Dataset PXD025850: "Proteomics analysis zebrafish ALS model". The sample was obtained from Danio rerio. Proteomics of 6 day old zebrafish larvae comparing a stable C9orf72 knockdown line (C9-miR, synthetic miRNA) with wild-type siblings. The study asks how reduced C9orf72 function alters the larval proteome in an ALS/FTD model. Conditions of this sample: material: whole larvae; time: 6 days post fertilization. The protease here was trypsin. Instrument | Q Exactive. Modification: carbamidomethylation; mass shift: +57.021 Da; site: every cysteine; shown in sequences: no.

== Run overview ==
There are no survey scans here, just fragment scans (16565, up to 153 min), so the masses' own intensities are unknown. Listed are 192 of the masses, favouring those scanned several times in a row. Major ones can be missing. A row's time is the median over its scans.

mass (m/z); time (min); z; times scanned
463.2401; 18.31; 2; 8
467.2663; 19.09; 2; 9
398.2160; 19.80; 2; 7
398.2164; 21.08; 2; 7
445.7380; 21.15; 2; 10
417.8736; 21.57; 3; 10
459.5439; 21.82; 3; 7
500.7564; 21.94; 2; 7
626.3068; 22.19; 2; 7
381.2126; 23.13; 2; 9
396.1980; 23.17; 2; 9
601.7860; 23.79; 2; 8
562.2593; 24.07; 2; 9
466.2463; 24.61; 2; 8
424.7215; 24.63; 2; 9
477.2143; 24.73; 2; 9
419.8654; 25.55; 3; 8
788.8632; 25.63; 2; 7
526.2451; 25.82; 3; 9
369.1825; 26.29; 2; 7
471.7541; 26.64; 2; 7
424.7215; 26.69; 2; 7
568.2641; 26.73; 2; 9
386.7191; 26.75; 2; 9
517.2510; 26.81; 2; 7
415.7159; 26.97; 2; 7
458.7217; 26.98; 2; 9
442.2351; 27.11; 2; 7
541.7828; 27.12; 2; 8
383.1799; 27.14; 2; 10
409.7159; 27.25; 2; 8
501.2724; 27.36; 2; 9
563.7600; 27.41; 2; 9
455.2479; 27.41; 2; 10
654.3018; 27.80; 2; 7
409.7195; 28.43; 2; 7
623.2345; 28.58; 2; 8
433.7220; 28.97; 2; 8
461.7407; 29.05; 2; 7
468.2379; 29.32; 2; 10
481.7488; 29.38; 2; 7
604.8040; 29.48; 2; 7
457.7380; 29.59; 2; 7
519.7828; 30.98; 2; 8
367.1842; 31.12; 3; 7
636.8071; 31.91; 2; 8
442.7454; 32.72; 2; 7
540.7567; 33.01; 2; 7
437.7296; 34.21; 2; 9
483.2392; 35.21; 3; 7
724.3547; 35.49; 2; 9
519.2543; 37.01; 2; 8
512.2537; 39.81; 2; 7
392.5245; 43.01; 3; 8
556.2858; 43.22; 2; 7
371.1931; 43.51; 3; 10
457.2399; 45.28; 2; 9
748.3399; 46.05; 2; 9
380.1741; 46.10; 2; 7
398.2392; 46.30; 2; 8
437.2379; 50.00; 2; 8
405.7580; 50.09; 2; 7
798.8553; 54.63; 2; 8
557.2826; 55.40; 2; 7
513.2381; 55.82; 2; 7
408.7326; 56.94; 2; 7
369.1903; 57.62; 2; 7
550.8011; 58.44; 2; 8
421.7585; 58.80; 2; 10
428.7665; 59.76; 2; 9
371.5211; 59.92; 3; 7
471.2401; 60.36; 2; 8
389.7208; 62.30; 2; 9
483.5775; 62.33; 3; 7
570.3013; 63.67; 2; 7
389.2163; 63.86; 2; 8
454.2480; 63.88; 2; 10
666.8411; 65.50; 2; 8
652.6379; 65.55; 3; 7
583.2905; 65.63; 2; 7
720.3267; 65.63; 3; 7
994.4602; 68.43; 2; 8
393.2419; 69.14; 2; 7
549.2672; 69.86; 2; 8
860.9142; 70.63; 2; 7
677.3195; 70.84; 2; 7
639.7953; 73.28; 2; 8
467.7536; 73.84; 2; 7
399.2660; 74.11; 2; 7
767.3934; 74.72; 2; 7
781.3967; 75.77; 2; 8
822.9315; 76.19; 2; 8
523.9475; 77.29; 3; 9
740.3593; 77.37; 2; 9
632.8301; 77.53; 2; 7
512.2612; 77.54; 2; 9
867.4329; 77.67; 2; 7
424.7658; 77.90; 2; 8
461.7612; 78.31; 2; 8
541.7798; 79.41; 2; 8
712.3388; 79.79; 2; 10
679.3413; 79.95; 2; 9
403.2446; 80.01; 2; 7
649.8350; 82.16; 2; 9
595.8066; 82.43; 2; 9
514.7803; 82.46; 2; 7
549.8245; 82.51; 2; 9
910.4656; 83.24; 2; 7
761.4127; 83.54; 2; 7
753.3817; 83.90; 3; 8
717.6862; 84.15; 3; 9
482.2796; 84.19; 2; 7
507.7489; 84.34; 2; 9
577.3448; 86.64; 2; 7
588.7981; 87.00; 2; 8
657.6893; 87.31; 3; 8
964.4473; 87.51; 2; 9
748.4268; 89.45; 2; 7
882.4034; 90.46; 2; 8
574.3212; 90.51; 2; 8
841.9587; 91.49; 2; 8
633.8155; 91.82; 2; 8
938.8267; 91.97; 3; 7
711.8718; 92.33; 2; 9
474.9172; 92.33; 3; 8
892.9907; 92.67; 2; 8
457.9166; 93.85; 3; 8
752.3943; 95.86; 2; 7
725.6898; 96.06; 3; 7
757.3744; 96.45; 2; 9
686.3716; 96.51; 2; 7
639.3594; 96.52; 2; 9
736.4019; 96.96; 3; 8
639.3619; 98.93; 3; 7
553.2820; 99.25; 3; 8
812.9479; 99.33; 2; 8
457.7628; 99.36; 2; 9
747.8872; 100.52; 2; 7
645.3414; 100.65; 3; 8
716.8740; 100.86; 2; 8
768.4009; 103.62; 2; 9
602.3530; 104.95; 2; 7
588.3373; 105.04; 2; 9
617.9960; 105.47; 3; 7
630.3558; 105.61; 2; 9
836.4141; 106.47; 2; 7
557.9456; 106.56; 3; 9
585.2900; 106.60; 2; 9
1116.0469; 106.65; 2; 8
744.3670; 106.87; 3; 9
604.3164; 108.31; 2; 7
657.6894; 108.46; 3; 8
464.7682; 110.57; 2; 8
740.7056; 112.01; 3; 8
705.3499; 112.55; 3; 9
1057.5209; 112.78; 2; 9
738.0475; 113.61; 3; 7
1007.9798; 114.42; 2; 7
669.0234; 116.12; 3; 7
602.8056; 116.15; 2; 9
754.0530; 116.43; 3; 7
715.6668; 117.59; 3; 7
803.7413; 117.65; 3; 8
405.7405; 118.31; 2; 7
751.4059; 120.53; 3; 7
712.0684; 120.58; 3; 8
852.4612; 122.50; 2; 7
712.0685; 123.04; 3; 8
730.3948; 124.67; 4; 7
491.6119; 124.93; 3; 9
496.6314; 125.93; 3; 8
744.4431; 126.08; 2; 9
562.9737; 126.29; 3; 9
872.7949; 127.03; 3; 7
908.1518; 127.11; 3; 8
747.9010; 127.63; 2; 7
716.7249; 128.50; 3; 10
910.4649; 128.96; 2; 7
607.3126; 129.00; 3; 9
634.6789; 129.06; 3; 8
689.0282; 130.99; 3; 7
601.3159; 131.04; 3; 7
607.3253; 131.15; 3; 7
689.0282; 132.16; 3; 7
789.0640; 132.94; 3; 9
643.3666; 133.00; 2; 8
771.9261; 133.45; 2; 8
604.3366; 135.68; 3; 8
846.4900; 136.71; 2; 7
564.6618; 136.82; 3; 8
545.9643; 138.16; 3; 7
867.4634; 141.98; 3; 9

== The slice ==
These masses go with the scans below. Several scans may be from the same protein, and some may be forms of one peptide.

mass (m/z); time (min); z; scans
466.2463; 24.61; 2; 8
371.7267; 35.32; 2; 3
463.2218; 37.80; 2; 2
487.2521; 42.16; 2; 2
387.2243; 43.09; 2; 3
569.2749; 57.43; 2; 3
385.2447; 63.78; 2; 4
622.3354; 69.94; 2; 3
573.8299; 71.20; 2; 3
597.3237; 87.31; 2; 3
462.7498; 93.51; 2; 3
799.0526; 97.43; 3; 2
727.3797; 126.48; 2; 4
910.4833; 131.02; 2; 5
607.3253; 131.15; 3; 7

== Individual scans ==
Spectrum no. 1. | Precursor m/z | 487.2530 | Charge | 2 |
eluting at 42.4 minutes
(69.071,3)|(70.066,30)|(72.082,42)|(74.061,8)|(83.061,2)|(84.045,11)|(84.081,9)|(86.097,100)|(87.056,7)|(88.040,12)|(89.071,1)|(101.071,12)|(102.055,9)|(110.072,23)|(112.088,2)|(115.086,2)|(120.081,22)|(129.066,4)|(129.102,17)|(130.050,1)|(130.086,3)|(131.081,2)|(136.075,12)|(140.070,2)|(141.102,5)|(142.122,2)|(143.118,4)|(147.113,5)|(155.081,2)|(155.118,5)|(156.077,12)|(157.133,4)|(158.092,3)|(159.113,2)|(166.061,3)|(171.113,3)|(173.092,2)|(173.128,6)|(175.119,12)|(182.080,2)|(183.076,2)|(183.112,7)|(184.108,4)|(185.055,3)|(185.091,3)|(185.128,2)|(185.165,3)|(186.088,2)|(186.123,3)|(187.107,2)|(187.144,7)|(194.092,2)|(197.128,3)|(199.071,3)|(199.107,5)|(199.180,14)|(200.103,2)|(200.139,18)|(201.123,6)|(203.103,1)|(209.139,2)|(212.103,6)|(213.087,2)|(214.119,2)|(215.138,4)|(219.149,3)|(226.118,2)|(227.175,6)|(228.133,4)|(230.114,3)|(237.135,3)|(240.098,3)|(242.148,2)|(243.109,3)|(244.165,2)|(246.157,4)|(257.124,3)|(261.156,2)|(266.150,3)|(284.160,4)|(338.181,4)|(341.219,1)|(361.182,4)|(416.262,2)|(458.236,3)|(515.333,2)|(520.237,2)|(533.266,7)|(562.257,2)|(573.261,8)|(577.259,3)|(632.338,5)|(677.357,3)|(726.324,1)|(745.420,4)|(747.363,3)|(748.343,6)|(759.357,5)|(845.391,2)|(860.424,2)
Identified fragments: 70.066: imm P, 72.082: imm V, 74.061: imm T, 84.045: imm E-H2O, 86.097: imm L/I, 88.040: imm D, 102.055: imm E, 112.088: imm R-NH3, 158.092: y1-NH3, 175.119: y1, 187.144: a2, 197.128: b2-H2O, 215.138: b2, 284.160: b3-H2O, 361.182: y3, 573.261: y5, 759.357: y7
Top candidate: LTSVPDEGR (probable, 90%)
Source protein: Apolipoprotein Bb, tandem duplicate 1 isoform X1 (apobb.1, A0A8M2B7H0)

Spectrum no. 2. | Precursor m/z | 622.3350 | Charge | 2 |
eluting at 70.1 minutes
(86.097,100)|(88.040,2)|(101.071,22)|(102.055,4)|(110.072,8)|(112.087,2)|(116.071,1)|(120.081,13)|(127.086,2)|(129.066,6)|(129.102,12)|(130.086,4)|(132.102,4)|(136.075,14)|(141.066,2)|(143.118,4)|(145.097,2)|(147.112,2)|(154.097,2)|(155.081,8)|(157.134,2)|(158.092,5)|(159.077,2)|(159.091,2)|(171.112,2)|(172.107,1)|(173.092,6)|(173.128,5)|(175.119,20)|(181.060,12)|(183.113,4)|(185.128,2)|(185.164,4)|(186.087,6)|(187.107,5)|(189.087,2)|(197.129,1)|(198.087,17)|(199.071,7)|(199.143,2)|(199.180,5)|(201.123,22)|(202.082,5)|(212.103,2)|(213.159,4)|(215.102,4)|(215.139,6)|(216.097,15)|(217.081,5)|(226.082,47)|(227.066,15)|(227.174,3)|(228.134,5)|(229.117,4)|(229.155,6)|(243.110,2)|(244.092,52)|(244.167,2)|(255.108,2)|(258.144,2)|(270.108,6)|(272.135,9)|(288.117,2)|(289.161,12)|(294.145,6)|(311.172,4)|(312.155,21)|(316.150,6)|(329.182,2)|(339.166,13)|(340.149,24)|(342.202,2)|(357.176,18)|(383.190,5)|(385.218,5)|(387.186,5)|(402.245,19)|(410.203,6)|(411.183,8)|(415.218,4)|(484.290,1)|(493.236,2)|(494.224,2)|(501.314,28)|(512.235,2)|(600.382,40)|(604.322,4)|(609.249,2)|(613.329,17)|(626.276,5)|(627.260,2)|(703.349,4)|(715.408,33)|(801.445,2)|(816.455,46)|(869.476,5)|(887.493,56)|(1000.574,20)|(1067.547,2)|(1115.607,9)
Identified fragments: 86.097: imm L/I, 88.040: imm D, 101.071: a1, 112.087: imm R-NH3, 145.097: AT-CO internal, 155.081: AT-H2O internal, 157.134: IA-CO internal, 158.092: y1-NH3, 173.092: AT internal, 175.119: y1, 185.128: IA internal, 185.164: VL-CO internal, 187.107: DV-CO internal, 189.087: TD-CO internal, 199.071: TD-H2O internal, 199.143: VV internal, 201.123: DI-CO internal, 213.159: VL internal, 215.102: DV internal, 216.097: a2, 217.081: TD internal, 226.082: b2-H2O, 227.066: b2-NH3, 228.134: LN internal, 229.117: DI internal, 244.092: b2, 270.108: ATD-H2O internal, 272.135: y2-NH3, 288.117: ATD internal, 289.161: y2, 316.150: TDV internal, 329.182: a3, 339.166: b3-H2O, 340.149: b3-NH3, 357.176: b3, 385.218: y3-NH3, 387.186: ATDV internal, 402.245: y3, 410.203: b4-H2O, 411.183: b4-NH3, 415.218: TDVV internal, 484.290: y4-NH3, 501.314: y4, 512.235: b5-NH3, 600.382: y5, 613.329: precursor-H2O^2+, 626.276: b6-H2O, 627.260: b6-NH3, 715.408: y6, 816.455: y7, 869.476: y8-H2O, 887.493: y8, 1000.574: y9, 1115.607: y10
Top candidate: QDIATDVVLNR (secure, 99%)
Source protein: Apolipoprotein Bb, tandem duplicate 1 isoform X1 (apobb.1, A0A8M2B7H0)

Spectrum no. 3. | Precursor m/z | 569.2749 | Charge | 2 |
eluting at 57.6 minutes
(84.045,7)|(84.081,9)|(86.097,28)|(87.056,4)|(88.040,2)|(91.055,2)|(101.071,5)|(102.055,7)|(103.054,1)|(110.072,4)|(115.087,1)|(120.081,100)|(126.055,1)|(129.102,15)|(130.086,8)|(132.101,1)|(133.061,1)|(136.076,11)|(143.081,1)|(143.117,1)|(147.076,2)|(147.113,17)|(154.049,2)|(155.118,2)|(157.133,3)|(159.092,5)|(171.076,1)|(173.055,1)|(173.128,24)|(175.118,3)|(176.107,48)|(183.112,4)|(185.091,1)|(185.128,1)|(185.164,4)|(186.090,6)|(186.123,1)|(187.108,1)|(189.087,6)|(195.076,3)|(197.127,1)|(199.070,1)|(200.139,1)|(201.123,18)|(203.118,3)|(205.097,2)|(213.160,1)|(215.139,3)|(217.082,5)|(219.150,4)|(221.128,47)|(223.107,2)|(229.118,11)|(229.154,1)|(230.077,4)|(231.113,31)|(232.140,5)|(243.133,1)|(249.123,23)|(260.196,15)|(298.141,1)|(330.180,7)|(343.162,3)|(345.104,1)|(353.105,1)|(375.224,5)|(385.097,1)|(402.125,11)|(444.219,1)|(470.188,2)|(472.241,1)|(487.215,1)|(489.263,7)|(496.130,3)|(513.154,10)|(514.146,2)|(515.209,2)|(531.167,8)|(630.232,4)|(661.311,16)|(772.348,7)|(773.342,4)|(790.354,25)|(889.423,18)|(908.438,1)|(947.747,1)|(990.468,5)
Identified fragments: 84.045: imm E-H2O, 84.081: imm K-NH3, 86.097: imm L/I, 87.056: imm N, 88.040: imm D, 102.055: imm E, 120.081: imm F, 129.102: y1-H2O, 130.086: y1-NH3, 147.113: y1, 173.055: GD internal, 173.128: TV-CO internal, 183.112: TV-H2O internal, 201.123: TV internal, 221.128: a2, 229.118: VE internal, 230.077: DN internal, 231.113: b2-H2O, 249.123: b2, 260.196: y2, 330.180: b3-H2O, 343.162: NDI internal, 345.104: DND internal, 375.224: y3, 402.125: GDND internal, 472.241: y4-NH3, 489.263: y4, 661.311: y6, 772.348: y7-H2O, 790.354: y7, 889.423: y8, 990.468: y9
Top candidate: FTVEGDNDIK (secure, 99%)
Source protein: Apolipoprotein Bb, tandem duplicate 1 isoform X1 (apobb.1, A0A8M2B7H0)

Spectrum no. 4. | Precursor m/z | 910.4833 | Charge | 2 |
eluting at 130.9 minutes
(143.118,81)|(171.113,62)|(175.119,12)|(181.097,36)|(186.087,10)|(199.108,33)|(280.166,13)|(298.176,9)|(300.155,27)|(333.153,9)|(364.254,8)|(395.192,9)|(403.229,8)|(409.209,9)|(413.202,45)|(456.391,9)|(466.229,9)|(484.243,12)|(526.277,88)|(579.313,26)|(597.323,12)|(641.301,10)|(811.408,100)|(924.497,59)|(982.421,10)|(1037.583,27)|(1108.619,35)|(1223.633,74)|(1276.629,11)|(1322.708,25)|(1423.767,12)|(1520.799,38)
Identified fragments: 143.118: a2, 171.113: b2, 175.119: y1, 181.097: PT-H2O internal, 199.108: PT internal, 280.166: PTV-H2O internal, 298.176: PTV internal, 300.155: b3, 413.202: PTVD internal, 484.243: PTVDA internal, 526.277: y4, 579.313: b6-H2O, 597.323: b6, 641.301: y5, 811.408: y7, 924.497: y8, 1037.583: y9, 1108.619: y10, 1223.633: y11, 1322.708: y12, 1423.767: y13, 1520.799: y14
Top candidate: GLEPTVDALIGIDGFFR (secure, 99%)
Source protein: Apolipoprotein Bb, tandem duplicate 1 isoform X1 (apobb.1, A0A8M2B7H0)

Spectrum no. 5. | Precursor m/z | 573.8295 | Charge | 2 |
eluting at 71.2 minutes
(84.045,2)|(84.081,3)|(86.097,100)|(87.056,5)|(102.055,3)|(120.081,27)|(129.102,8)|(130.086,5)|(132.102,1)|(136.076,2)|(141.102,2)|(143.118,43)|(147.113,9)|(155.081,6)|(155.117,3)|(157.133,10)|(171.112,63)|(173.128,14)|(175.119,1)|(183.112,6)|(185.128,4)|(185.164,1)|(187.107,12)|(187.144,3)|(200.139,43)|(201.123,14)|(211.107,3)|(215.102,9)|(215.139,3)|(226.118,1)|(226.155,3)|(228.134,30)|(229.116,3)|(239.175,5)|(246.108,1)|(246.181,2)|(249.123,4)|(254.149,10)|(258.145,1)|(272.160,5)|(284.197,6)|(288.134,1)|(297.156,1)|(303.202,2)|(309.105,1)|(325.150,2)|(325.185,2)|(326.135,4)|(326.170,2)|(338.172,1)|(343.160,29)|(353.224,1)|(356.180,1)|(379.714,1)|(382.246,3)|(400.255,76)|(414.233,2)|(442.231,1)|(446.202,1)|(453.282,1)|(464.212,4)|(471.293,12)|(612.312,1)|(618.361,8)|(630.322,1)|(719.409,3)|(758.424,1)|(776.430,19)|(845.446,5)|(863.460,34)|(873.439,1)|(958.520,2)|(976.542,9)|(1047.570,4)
Identified fragments: 84.081: imm K-NH3, 86.097: imm L/I, 120.081: imm F, 129.102: y1-H2O, 130.086: y1-NH3, 143.118: a2, 147.113: y1, 155.081: PG internal, 157.133: AL-CO internal, 171.112: b2, 173.128: LS-CO internal, 183.112: LS-H2O internal, 185.128: AL internal, 201.123: LS internal, 226.118: APG internal, 246.108: SGT internal, 246.181: y2, 249.123: TF internal, 254.149: PGV internal, 258.145: LSG internal, 272.160: ALS internal, 284.197: b3, 303.202: y3, 325.185: APGV internal, 379.714: y8-H2O^2+, 382.246: y4-H2O, 400.255: y4, 471.293: y5, 618.361: y6, 719.409: y7, 758.424: y8-H2O, 776.430: y8, 845.446: y9-H2O, 863.460: y9, 976.542: y10
Top candidate: VALSGTFAPGVK (secure, 99%)
Source protein: Apolipoprotein Bb, tandem duplicate 1 isoform X1 (apobb.1, A0A8M2B7H0)

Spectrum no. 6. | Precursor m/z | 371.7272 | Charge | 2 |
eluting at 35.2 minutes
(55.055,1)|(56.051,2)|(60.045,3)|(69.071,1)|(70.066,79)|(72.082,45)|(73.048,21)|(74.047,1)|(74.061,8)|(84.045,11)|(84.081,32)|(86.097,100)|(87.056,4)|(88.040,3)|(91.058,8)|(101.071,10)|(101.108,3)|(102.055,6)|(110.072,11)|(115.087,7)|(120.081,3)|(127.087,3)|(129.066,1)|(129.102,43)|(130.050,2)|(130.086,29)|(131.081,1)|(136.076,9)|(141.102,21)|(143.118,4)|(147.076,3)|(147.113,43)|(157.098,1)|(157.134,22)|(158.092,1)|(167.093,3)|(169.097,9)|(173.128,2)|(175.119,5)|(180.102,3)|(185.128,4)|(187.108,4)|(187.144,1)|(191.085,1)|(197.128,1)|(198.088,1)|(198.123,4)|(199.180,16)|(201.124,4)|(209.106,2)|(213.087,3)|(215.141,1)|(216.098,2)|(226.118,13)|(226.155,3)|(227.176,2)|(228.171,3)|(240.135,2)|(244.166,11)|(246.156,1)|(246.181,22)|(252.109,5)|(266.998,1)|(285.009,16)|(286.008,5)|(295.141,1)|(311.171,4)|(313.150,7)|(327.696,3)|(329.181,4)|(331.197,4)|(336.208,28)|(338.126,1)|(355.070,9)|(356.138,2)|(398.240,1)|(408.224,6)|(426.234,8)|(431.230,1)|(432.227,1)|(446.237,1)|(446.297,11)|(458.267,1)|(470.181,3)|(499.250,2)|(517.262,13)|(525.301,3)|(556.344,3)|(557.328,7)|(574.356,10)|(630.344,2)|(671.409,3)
Identified fragments: 60.045: imm S, 70.066: imm P, 72.082: imm V, 84.045: imm Q-NH3, 84.081: imm K-NH3, 86.097: imm L/I, 101.071: imm Q, 101.108: imm K, 129.102: y1-H2O, 130.086: y1-NH3, 141.102: a2, 147.113: y1, 169.097: b2, 173.128: SI-CO internal, 198.088: QS-H2O internal, 198.123: PQ-CO internal, 201.124: SI internal, 215.141: y4-NH3^2+, 216.098: QS internal, 226.118: PQ internal, 228.171: y2-H2O, 246.181: y2, 295.141: PQS-H2O internal, 311.171: QSI-H2O internal, 313.150: PQS internal, 327.696: y6-NH3^2+, 329.181: QSI internal, 336.208: y6^2+, 426.234: PQSI internal, 446.297: y4, 525.301: PQSIV internal, 556.344: y5-H2O, 557.328: y5-NH3, 574.356: y5, 671.409: y6
Top candidate: APQSIVK (probable, 95%)
Source protein: Apolipoprotein Bb, tandem duplicate 1 isoform X1 (apobb.1, A0A8M2B7H0)

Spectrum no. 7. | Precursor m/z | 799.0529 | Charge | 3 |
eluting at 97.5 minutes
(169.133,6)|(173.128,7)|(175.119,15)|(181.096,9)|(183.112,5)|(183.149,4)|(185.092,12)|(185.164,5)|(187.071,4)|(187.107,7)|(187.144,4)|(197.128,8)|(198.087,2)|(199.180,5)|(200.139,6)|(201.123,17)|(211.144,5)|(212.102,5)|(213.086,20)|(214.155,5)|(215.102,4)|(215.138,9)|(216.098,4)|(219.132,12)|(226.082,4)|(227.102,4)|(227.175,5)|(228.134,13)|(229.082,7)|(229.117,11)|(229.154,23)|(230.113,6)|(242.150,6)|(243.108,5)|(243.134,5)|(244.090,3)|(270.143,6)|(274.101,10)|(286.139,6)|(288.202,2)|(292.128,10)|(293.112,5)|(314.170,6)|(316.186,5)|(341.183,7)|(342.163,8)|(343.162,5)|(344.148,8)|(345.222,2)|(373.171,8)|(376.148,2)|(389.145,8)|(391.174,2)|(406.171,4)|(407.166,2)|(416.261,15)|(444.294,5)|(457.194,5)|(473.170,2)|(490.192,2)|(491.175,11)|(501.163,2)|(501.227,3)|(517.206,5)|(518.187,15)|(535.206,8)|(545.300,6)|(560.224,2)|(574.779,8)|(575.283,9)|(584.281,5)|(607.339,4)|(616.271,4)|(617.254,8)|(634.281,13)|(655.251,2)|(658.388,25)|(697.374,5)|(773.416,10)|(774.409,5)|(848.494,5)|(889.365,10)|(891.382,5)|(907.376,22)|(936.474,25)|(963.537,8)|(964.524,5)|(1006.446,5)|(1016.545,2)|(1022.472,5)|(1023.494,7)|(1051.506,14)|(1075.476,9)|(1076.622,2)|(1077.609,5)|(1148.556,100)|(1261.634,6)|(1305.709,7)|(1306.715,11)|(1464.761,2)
Identified fragments: 175.119: y1, 183.149: IP-CO internal, 185.092: PD-CO internal, 187.071: AD internal, 187.107: VS internal, 200.139: VQ-CO internal, 201.123: EV-CO internal, 211.144: IP internal, 213.086: PD internal, 214.155: QI-CO internal, 215.102: DV internal, 215.138: LE-CO internal, 226.082: b2-NH3, 228.134: VQ internal, 229.117: EV internal, 242.150: QI internal, 243.108: b2, 243.134: LE internal, 274.101: SAD internal, 286.139: ADV internal, 288.202: y2, 293.112: YE internal, 314.170: LEA internal, 343.162: DVQ internal, 345.222: y3, 373.171: VSAD internal, 376.148: PDY internal, 389.145: b3-NH3, 406.171: b3, 416.261: y4, 491.175: PDYD internal, 517.206: b4-H2O, 518.187: b4-NH3, 545.300: y5, 574.779: y10^2+, 575.283: y10^2+ M+1, 616.271: b5-H2O, 617.254: b5-NH3, 634.281: b5, 658.388: y6, 773.416: y7, 889.365: b8-H2O, 907.376: b8, 936.474: y8, 1006.446: b9, 1051.506: y9, 1148.556: y10, 1261.634: y11
Top candidate: QNYEVSADVQIPDYDLEAGIR (secure, 99%)
Source protein: Apolipoprotein Bb, tandem duplicate 1 isoform X1 (apobb.1, A0A8M2B7H0)

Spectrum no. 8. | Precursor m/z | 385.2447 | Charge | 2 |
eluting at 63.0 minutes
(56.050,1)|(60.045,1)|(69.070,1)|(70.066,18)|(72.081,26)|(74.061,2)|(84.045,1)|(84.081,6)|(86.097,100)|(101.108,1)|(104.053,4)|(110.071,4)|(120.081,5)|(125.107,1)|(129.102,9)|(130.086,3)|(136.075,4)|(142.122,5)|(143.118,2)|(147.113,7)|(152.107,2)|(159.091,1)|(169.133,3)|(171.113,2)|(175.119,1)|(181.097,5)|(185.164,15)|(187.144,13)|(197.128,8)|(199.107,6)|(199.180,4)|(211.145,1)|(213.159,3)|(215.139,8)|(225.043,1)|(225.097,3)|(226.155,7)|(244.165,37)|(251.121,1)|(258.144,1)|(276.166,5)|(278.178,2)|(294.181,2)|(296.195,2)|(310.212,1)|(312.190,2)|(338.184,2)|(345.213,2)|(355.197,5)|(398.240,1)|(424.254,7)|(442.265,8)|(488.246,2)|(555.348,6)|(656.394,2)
Identified fragments: 70.066: imm P, 74.061: imm T, 84.081: imm K-NH3, 86.097: imm L/I, 101.108: imm K, 129.102: y1-H2O, 130.086: y1-NH3, 147.113: y1, 171.113: PT-CO internal, 181.097: PT-H2O internal, 187.144: a2, 197.128: b2-H2O, 199.107: PT internal, 211.145: IP internal, 215.139: b2, 226.155: y2-H2O, 244.165: y2, 278.178: y5^2+, 294.181: TIP-H2O internal, 310.212: b3-H2O, 312.190: TIP internal, 345.213: y3, 424.254: y4-H2O, 442.265: y4, 555.348: y5, 656.394: y6
Top candidate: LTIPTPK (probable, 95%)
Source protein: Apolipoprotein Bb, tandem duplicate 1 isoform X1 (apobb.1, A0A8M2B7H0)

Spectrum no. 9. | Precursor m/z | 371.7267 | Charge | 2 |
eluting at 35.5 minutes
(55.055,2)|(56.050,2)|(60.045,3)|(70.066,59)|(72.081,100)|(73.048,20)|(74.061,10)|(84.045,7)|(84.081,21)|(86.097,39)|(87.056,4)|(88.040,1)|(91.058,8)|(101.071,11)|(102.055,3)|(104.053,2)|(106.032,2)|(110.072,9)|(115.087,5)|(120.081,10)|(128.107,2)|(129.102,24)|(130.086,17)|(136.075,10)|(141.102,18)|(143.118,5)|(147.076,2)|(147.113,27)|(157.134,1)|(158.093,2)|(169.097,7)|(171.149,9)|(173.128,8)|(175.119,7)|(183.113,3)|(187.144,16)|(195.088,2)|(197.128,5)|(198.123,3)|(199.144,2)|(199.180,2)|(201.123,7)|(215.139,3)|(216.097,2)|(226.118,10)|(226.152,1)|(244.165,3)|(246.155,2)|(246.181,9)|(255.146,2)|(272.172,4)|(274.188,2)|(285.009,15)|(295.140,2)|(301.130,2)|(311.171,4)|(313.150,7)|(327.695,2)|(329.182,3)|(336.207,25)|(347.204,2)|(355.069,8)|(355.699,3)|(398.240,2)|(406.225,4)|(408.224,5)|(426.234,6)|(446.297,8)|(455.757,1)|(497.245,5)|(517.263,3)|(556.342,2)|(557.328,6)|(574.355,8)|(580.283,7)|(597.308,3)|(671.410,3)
The same precursor as scan 6 and at about the same time. Recurring here: that scan's b2, y1, y2, y4, y5, y6 and y6^2+.
Identified fragments: 60.045: imm S, 70.066: imm P, 72.081: imm V, 84.045: imm Q-NH3, 84.081: imm K-NH3, 86.097: imm L/I, 101.071: imm Q, 129.102: y1-H2O, 130.086: y1-NH3, 141.102: a2, 147.113: y1, 169.097: b2, 173.128: SI-CO internal, 183.113: SI-H2O internal, 198.123: PQ-CO internal, 201.123: SI internal, 215.139: y4-NH3^2+, 216.097: QS internal, 226.118: PQ internal, 246.181: y2, 295.140: PQS-H2O internal, 311.171: QSI-H2O internal, 313.150: PQS internal, 327.695: y6-NH3^2+, 329.182: QSI internal, 336.207: y6^2+, 426.234: PQSI internal, 446.297: y4, 556.342: y5-H2O, 557.328: y5-NH3, 574.355: y5, 671.410: y6
Top candidate: APQSIVK (probable, 95%)
Source protein: Apolipoprotein Bb, tandem duplicate 1 isoform X1 (apobb.1, A0A8M2B7H0)

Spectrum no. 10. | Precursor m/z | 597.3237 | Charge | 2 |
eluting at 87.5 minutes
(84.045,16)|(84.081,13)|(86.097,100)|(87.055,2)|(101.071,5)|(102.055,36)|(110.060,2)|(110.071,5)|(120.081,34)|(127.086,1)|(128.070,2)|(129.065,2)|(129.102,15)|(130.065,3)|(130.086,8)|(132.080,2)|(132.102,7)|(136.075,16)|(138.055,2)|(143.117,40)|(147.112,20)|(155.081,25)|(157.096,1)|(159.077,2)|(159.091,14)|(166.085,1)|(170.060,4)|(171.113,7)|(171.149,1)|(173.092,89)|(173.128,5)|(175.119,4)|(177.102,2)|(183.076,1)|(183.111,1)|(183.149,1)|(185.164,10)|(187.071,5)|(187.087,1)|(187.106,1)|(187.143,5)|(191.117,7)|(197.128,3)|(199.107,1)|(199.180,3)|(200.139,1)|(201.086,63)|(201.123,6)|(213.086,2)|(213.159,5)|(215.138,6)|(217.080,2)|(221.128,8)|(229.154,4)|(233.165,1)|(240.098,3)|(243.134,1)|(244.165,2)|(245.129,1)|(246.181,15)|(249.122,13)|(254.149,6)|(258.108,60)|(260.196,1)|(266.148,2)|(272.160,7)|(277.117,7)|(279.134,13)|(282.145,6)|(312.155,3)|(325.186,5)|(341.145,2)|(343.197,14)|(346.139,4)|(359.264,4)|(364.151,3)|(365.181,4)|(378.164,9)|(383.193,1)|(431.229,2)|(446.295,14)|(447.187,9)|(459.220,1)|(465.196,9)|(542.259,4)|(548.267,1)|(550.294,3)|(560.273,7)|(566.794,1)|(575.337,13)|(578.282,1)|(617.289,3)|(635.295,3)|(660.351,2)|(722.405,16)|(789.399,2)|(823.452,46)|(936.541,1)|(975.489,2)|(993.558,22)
Identified fragments: 84.045: imm E-H2O, 84.081: imm K-NH3, 86.097: imm L/I, 102.055: imm E, 120.081: imm F, 129.102: y1-H2O, 130.086: y1-NH3, 143.117: GI-CO internal, 147.112: y1, 159.077: EG-CO internal, 171.113: GI internal, 173.092: a2, 173.128: SI-CO internal, 183.076: b2-H2O, 183.111: SI-H2O internal, 185.164: IV-CO internal, 187.071: EG internal, 187.143: IT-CO internal, 197.128: IT-H2O internal, 201.086: b2, 201.123: SI internal, 213.159: IV internal, 215.138: IT internal, 217.080: ES internal, 221.128: TF-CO internal, 229.154: y2-NH3, 240.098: b3-H2O, 246.181: y2, 249.122: TF internal, 254.149: GIT-H2O internal, 258.108: b3, 272.160: GIT internal, 277.117: FE internal, 346.139: FES-H2O internal, 359.264: y3, 364.151: FES internal, 378.164: TFE internal, 446.295: y4, 465.196: TFES internal, 575.337: y5, 722.405: y6, 823.452: y7, 936.541: y8, 993.558: y9
Top candidate: AEGITFESIVK (secure, 99%)
Source protein: Apolipoprotein Bb, tandem duplicate 1 isoform X1 (apobb.1, A0A8M2B7H0)

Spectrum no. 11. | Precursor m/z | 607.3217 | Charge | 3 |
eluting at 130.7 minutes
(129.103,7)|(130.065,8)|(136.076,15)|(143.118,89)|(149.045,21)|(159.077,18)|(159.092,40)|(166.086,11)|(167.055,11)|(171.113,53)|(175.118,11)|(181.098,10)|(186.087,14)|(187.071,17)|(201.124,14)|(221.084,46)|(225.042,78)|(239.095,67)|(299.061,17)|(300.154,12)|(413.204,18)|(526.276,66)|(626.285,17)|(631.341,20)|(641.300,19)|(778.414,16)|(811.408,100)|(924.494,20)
Same neutral mass as scan 4, in a different charge state and at about the same time. Recurring here: scan 4's b2, b3, y1, y4, y5, y7 and y8.
Identified fragments: 143.118: a2, 159.077: DA-CO internal, 171.113: b2, 175.118: y1, 187.071: DA internal, 201.124: TV internal, 300.154: b3, 413.204: PTVD internal, 526.276: y4, 641.300: y5, 811.408: y7, 924.494: y8
Top candidate: GLEPTVDALIGIDGFFR (probable, 90%)
Source protein: Apolipoprotein Bb, tandem duplicate 1 isoform X1 (apobb.1, A0A8M2B7H0)

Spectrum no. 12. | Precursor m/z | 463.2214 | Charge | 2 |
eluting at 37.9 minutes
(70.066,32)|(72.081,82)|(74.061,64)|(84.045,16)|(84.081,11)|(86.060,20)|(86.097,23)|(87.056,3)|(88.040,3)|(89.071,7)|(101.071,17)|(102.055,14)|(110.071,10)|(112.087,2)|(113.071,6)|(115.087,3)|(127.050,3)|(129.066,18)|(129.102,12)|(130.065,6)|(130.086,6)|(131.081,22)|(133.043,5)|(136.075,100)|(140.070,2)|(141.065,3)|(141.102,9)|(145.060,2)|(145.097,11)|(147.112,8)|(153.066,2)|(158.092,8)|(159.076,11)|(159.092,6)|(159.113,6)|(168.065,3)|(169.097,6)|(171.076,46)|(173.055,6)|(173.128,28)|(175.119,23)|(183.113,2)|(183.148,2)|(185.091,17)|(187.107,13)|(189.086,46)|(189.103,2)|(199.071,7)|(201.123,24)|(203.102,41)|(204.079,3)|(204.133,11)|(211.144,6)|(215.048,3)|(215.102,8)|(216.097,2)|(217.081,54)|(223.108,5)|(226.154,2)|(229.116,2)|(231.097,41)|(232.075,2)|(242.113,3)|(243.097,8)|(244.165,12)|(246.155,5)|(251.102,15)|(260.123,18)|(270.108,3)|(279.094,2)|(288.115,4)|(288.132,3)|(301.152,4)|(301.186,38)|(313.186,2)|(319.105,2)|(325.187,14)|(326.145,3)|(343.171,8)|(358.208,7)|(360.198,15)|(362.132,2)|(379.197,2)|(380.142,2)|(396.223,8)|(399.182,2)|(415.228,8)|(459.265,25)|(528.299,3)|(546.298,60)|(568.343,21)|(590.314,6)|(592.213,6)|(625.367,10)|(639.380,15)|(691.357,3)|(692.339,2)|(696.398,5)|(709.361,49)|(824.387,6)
Identified fragments: 72.081: imm V, 74.061: a1, 87.056: imm N, 88.040: imm D, 112.087: imm R-NH3, 136.075: imm Y, 158.092: y1-NH3, 159.113: SV-CO internal, 169.097: SV-H2O internal, 175.119: y1, 187.107: SV internal, 189.086: a2, 199.071: b2-H2O, 217.081: b2, 223.108: YS-CO internal, 246.155: y2, 251.102: YS internal, 301.152: SVN internal, 343.171: y3-NH3, 360.198: y3, 362.132: b3-H2O, 380.142: b3, 459.265: y4, 546.298: y5, 691.357: y6-H2O, 692.339: y6-NH3, 709.361: y6, 824.387: y7
Top candidate: TDYSVNAR (secure, 99%)
Source protein: Apolipoprotein Bb, tandem duplicate 1 isoform X1 (apobb.1, A0A8M2B7H0)

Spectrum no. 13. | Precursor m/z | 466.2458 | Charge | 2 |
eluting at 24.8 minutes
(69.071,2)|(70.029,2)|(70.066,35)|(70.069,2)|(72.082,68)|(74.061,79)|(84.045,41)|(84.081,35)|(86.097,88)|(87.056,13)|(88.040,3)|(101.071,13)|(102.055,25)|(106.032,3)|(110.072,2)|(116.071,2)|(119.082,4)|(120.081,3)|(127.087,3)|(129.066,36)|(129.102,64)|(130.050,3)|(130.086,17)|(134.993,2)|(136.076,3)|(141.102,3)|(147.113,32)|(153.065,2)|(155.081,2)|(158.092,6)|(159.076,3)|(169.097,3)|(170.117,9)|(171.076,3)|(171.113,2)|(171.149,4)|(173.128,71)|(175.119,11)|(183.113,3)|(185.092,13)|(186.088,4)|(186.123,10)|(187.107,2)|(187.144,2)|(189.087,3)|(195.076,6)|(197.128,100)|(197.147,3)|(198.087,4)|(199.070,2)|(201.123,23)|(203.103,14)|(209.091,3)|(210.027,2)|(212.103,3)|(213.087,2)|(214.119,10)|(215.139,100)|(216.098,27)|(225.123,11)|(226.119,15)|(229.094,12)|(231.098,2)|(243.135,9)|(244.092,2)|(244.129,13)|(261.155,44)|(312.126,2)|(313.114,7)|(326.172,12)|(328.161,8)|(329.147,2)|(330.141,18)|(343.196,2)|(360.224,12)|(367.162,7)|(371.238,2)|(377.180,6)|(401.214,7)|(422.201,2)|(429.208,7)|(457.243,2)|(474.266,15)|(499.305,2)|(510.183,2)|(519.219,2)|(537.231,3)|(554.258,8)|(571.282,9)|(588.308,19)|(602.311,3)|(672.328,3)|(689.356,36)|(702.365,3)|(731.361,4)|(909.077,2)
Identified fragments: 72.082: imm V, 74.061: imm T, 84.045: imm E-H2O, 84.081: imm K-NH3, 86.097: imm L/I, 87.056: imm N, 102.055: a1, 129.102: y1-H2O, 130.086: y1-NH3, 147.113: y1, 215.139: a2, 225.123: b2-H2O, 243.135: b2, 244.129: y2-NH3, 261.155: y2, 326.172: b3-H2O, 328.161: NNV internal, 330.141: TNN internal, 343.196: y3-NH3, 360.224: y3, 429.208: TNNV internal, 457.243: precursor-H2O^2+, 474.266: y4, 554.258: b5-H2O, 571.282: y5-NH3, 588.308: y5, 672.328: y6-NH3, 689.356: y6
Top candidate: EITNNVNK (secure, 99%)
Source protein: Apolipoprotein Bb, tandem duplicate 1 isoform X1 (apobb.1, A0A8M2B7H0)

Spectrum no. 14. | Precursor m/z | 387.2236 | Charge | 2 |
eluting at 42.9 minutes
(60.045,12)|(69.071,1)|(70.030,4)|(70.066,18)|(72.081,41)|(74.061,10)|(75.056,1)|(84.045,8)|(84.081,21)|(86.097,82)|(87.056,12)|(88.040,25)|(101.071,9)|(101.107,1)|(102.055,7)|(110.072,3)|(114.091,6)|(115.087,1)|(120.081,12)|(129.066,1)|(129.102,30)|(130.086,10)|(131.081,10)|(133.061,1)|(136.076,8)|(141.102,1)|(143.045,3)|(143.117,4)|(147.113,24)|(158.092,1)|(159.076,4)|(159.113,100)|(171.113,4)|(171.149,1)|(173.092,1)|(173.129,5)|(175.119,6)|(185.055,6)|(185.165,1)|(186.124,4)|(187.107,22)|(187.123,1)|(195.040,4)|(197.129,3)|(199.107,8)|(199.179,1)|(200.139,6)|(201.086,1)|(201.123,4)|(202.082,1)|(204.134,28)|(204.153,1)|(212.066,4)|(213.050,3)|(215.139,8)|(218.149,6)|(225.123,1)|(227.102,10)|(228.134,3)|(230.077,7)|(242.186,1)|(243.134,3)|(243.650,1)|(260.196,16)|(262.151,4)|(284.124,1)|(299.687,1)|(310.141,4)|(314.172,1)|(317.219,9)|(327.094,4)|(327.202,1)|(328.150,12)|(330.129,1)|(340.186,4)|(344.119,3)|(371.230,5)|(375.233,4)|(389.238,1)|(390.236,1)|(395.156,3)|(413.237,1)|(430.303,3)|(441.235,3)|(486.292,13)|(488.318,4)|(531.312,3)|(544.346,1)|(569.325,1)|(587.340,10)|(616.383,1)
Identified fragments: 60.045: a1, 70.066: imm P, 72.081: imm V, 74.061: imm T, 84.045: imm E-H2O, 84.081: imm K-NH3, 86.097: imm L/I, 101.107: imm K, 102.055: imm E, 129.102: y1-H2O, 130.086: y1-NH3, 147.113: y1, 159.113: a2, 171.113: TP-CO internal, 173.129: VT-CO internal, 187.107: b2, 199.107: TP internal, 201.123: VT internal, 215.139: EI-CO internal, 225.123: EI-H2O internal, 227.102: PE internal, 242.186: y2-H2O, 243.134: EI internal, 243.650: y4^2+, 260.196: y2, 310.141: TPE-H2O internal, 328.150: TPE internal, 340.186: PEI internal, 371.230: y3-H2O, 389.238: y3, 441.235: TPEI internal, 486.292: y4, 569.325: y5-H2O, 587.340: y5
Top candidate: SVTPEIK (probable, 95%)
Source protein: Apolipoprotein Bb, tandem duplicate 1 isoform X1 (apobb.1, A0A8M2B7H0)

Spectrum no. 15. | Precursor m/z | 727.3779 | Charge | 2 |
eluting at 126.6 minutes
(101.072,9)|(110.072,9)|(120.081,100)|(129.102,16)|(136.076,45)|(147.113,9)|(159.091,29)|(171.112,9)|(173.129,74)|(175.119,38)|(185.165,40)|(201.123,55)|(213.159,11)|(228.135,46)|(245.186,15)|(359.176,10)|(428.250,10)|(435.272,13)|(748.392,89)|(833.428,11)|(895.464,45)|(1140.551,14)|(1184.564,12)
Identified fragments: 120.081: imm F, 173.129: a2, 175.119: y1, 201.123: b2, 228.135: LN internal, 359.176: LNM internal, 428.250: b4, 435.272: y3, 748.392: y6, 895.464: y7, 1140.551: y9
Top candidate: SLLNMFPTDFLR (secure, 99%)
Source protein: Apolipoprotein Bb, tandem duplicate 1 isoform X1 (apobb.1, A0A8M2B7H0)

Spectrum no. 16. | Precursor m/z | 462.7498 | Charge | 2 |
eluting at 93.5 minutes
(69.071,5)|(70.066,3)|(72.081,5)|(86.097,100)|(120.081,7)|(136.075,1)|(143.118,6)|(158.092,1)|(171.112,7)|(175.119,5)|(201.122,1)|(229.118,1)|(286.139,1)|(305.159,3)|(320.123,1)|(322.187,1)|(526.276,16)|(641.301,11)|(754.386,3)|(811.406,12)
Against scan 11, the neutral mass is about 895.46 Da lighter. Recurring here: that scan's y1, y4, y5 and y7.
Identified fragments: 86.097: imm L/I, 120.081: imm F, 143.118: a2, 158.092: y1-NH3, 171.112: b2, 175.119: y1, 201.122: ID-CO internal, 229.118: ID internal, 286.139: GID internal, 305.159: y2-NH3, 320.123: DGF internal, 322.187: y2, 526.276: y4, 641.301: y5, 754.386: y6, 811.406: y7
Top candidate: IGIDGFFR (secure, 99%)
Source protein: Apolipoprotein Bb, tandem duplicate 1 isoform X1 (apobb.1, A0A8M2B7H0)

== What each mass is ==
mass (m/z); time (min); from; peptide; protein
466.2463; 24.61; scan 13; EITNNVNK; apobb.1
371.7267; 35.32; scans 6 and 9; APQSIVK; apobb.1
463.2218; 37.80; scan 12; TDYSVNAR; apobb.1
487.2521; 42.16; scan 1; LTSVPDEGR; apobb.1
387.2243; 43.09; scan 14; SVTPEIK; apobb.1
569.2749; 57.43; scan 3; FTVEGDNDIK; apobb.1
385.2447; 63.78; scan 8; LTIPTPK; apobb.1
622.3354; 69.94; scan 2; QDIATDVVLNR; apobb.1
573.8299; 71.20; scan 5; VALSGTFAPGVK; apobb.1
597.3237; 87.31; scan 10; AEGITFESIVK; apobb.1
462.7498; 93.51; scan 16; IGIDGFFR; apobb.1
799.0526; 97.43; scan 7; QNYEVSADVQIPDYDLEAGIR; apobb.1
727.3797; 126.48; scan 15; SLLNMFPTDFLR; apobb.1
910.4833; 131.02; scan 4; GLEPTVDALIGIDGFFR; apobb.1
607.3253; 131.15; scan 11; GLEPTVDALIGIDGFFR; apobb.1

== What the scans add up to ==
- Scans 1, 2, 3, 4, 5, 6, 7, 8, 9, 10, 11, 12, 13, 14, 15 and 16: 14 peptides of Apolipoprotein Bb, tandem duplicate 1 isoform X1 (apobb.1, A0A8M2B7H0). These scans cover residues 116-125, 169-187, 440-446, 514-522, 663-679, 716-730, 775-786, 819-830, 893-899, 1003-1013 and 1019-1039 of its 3739 residues.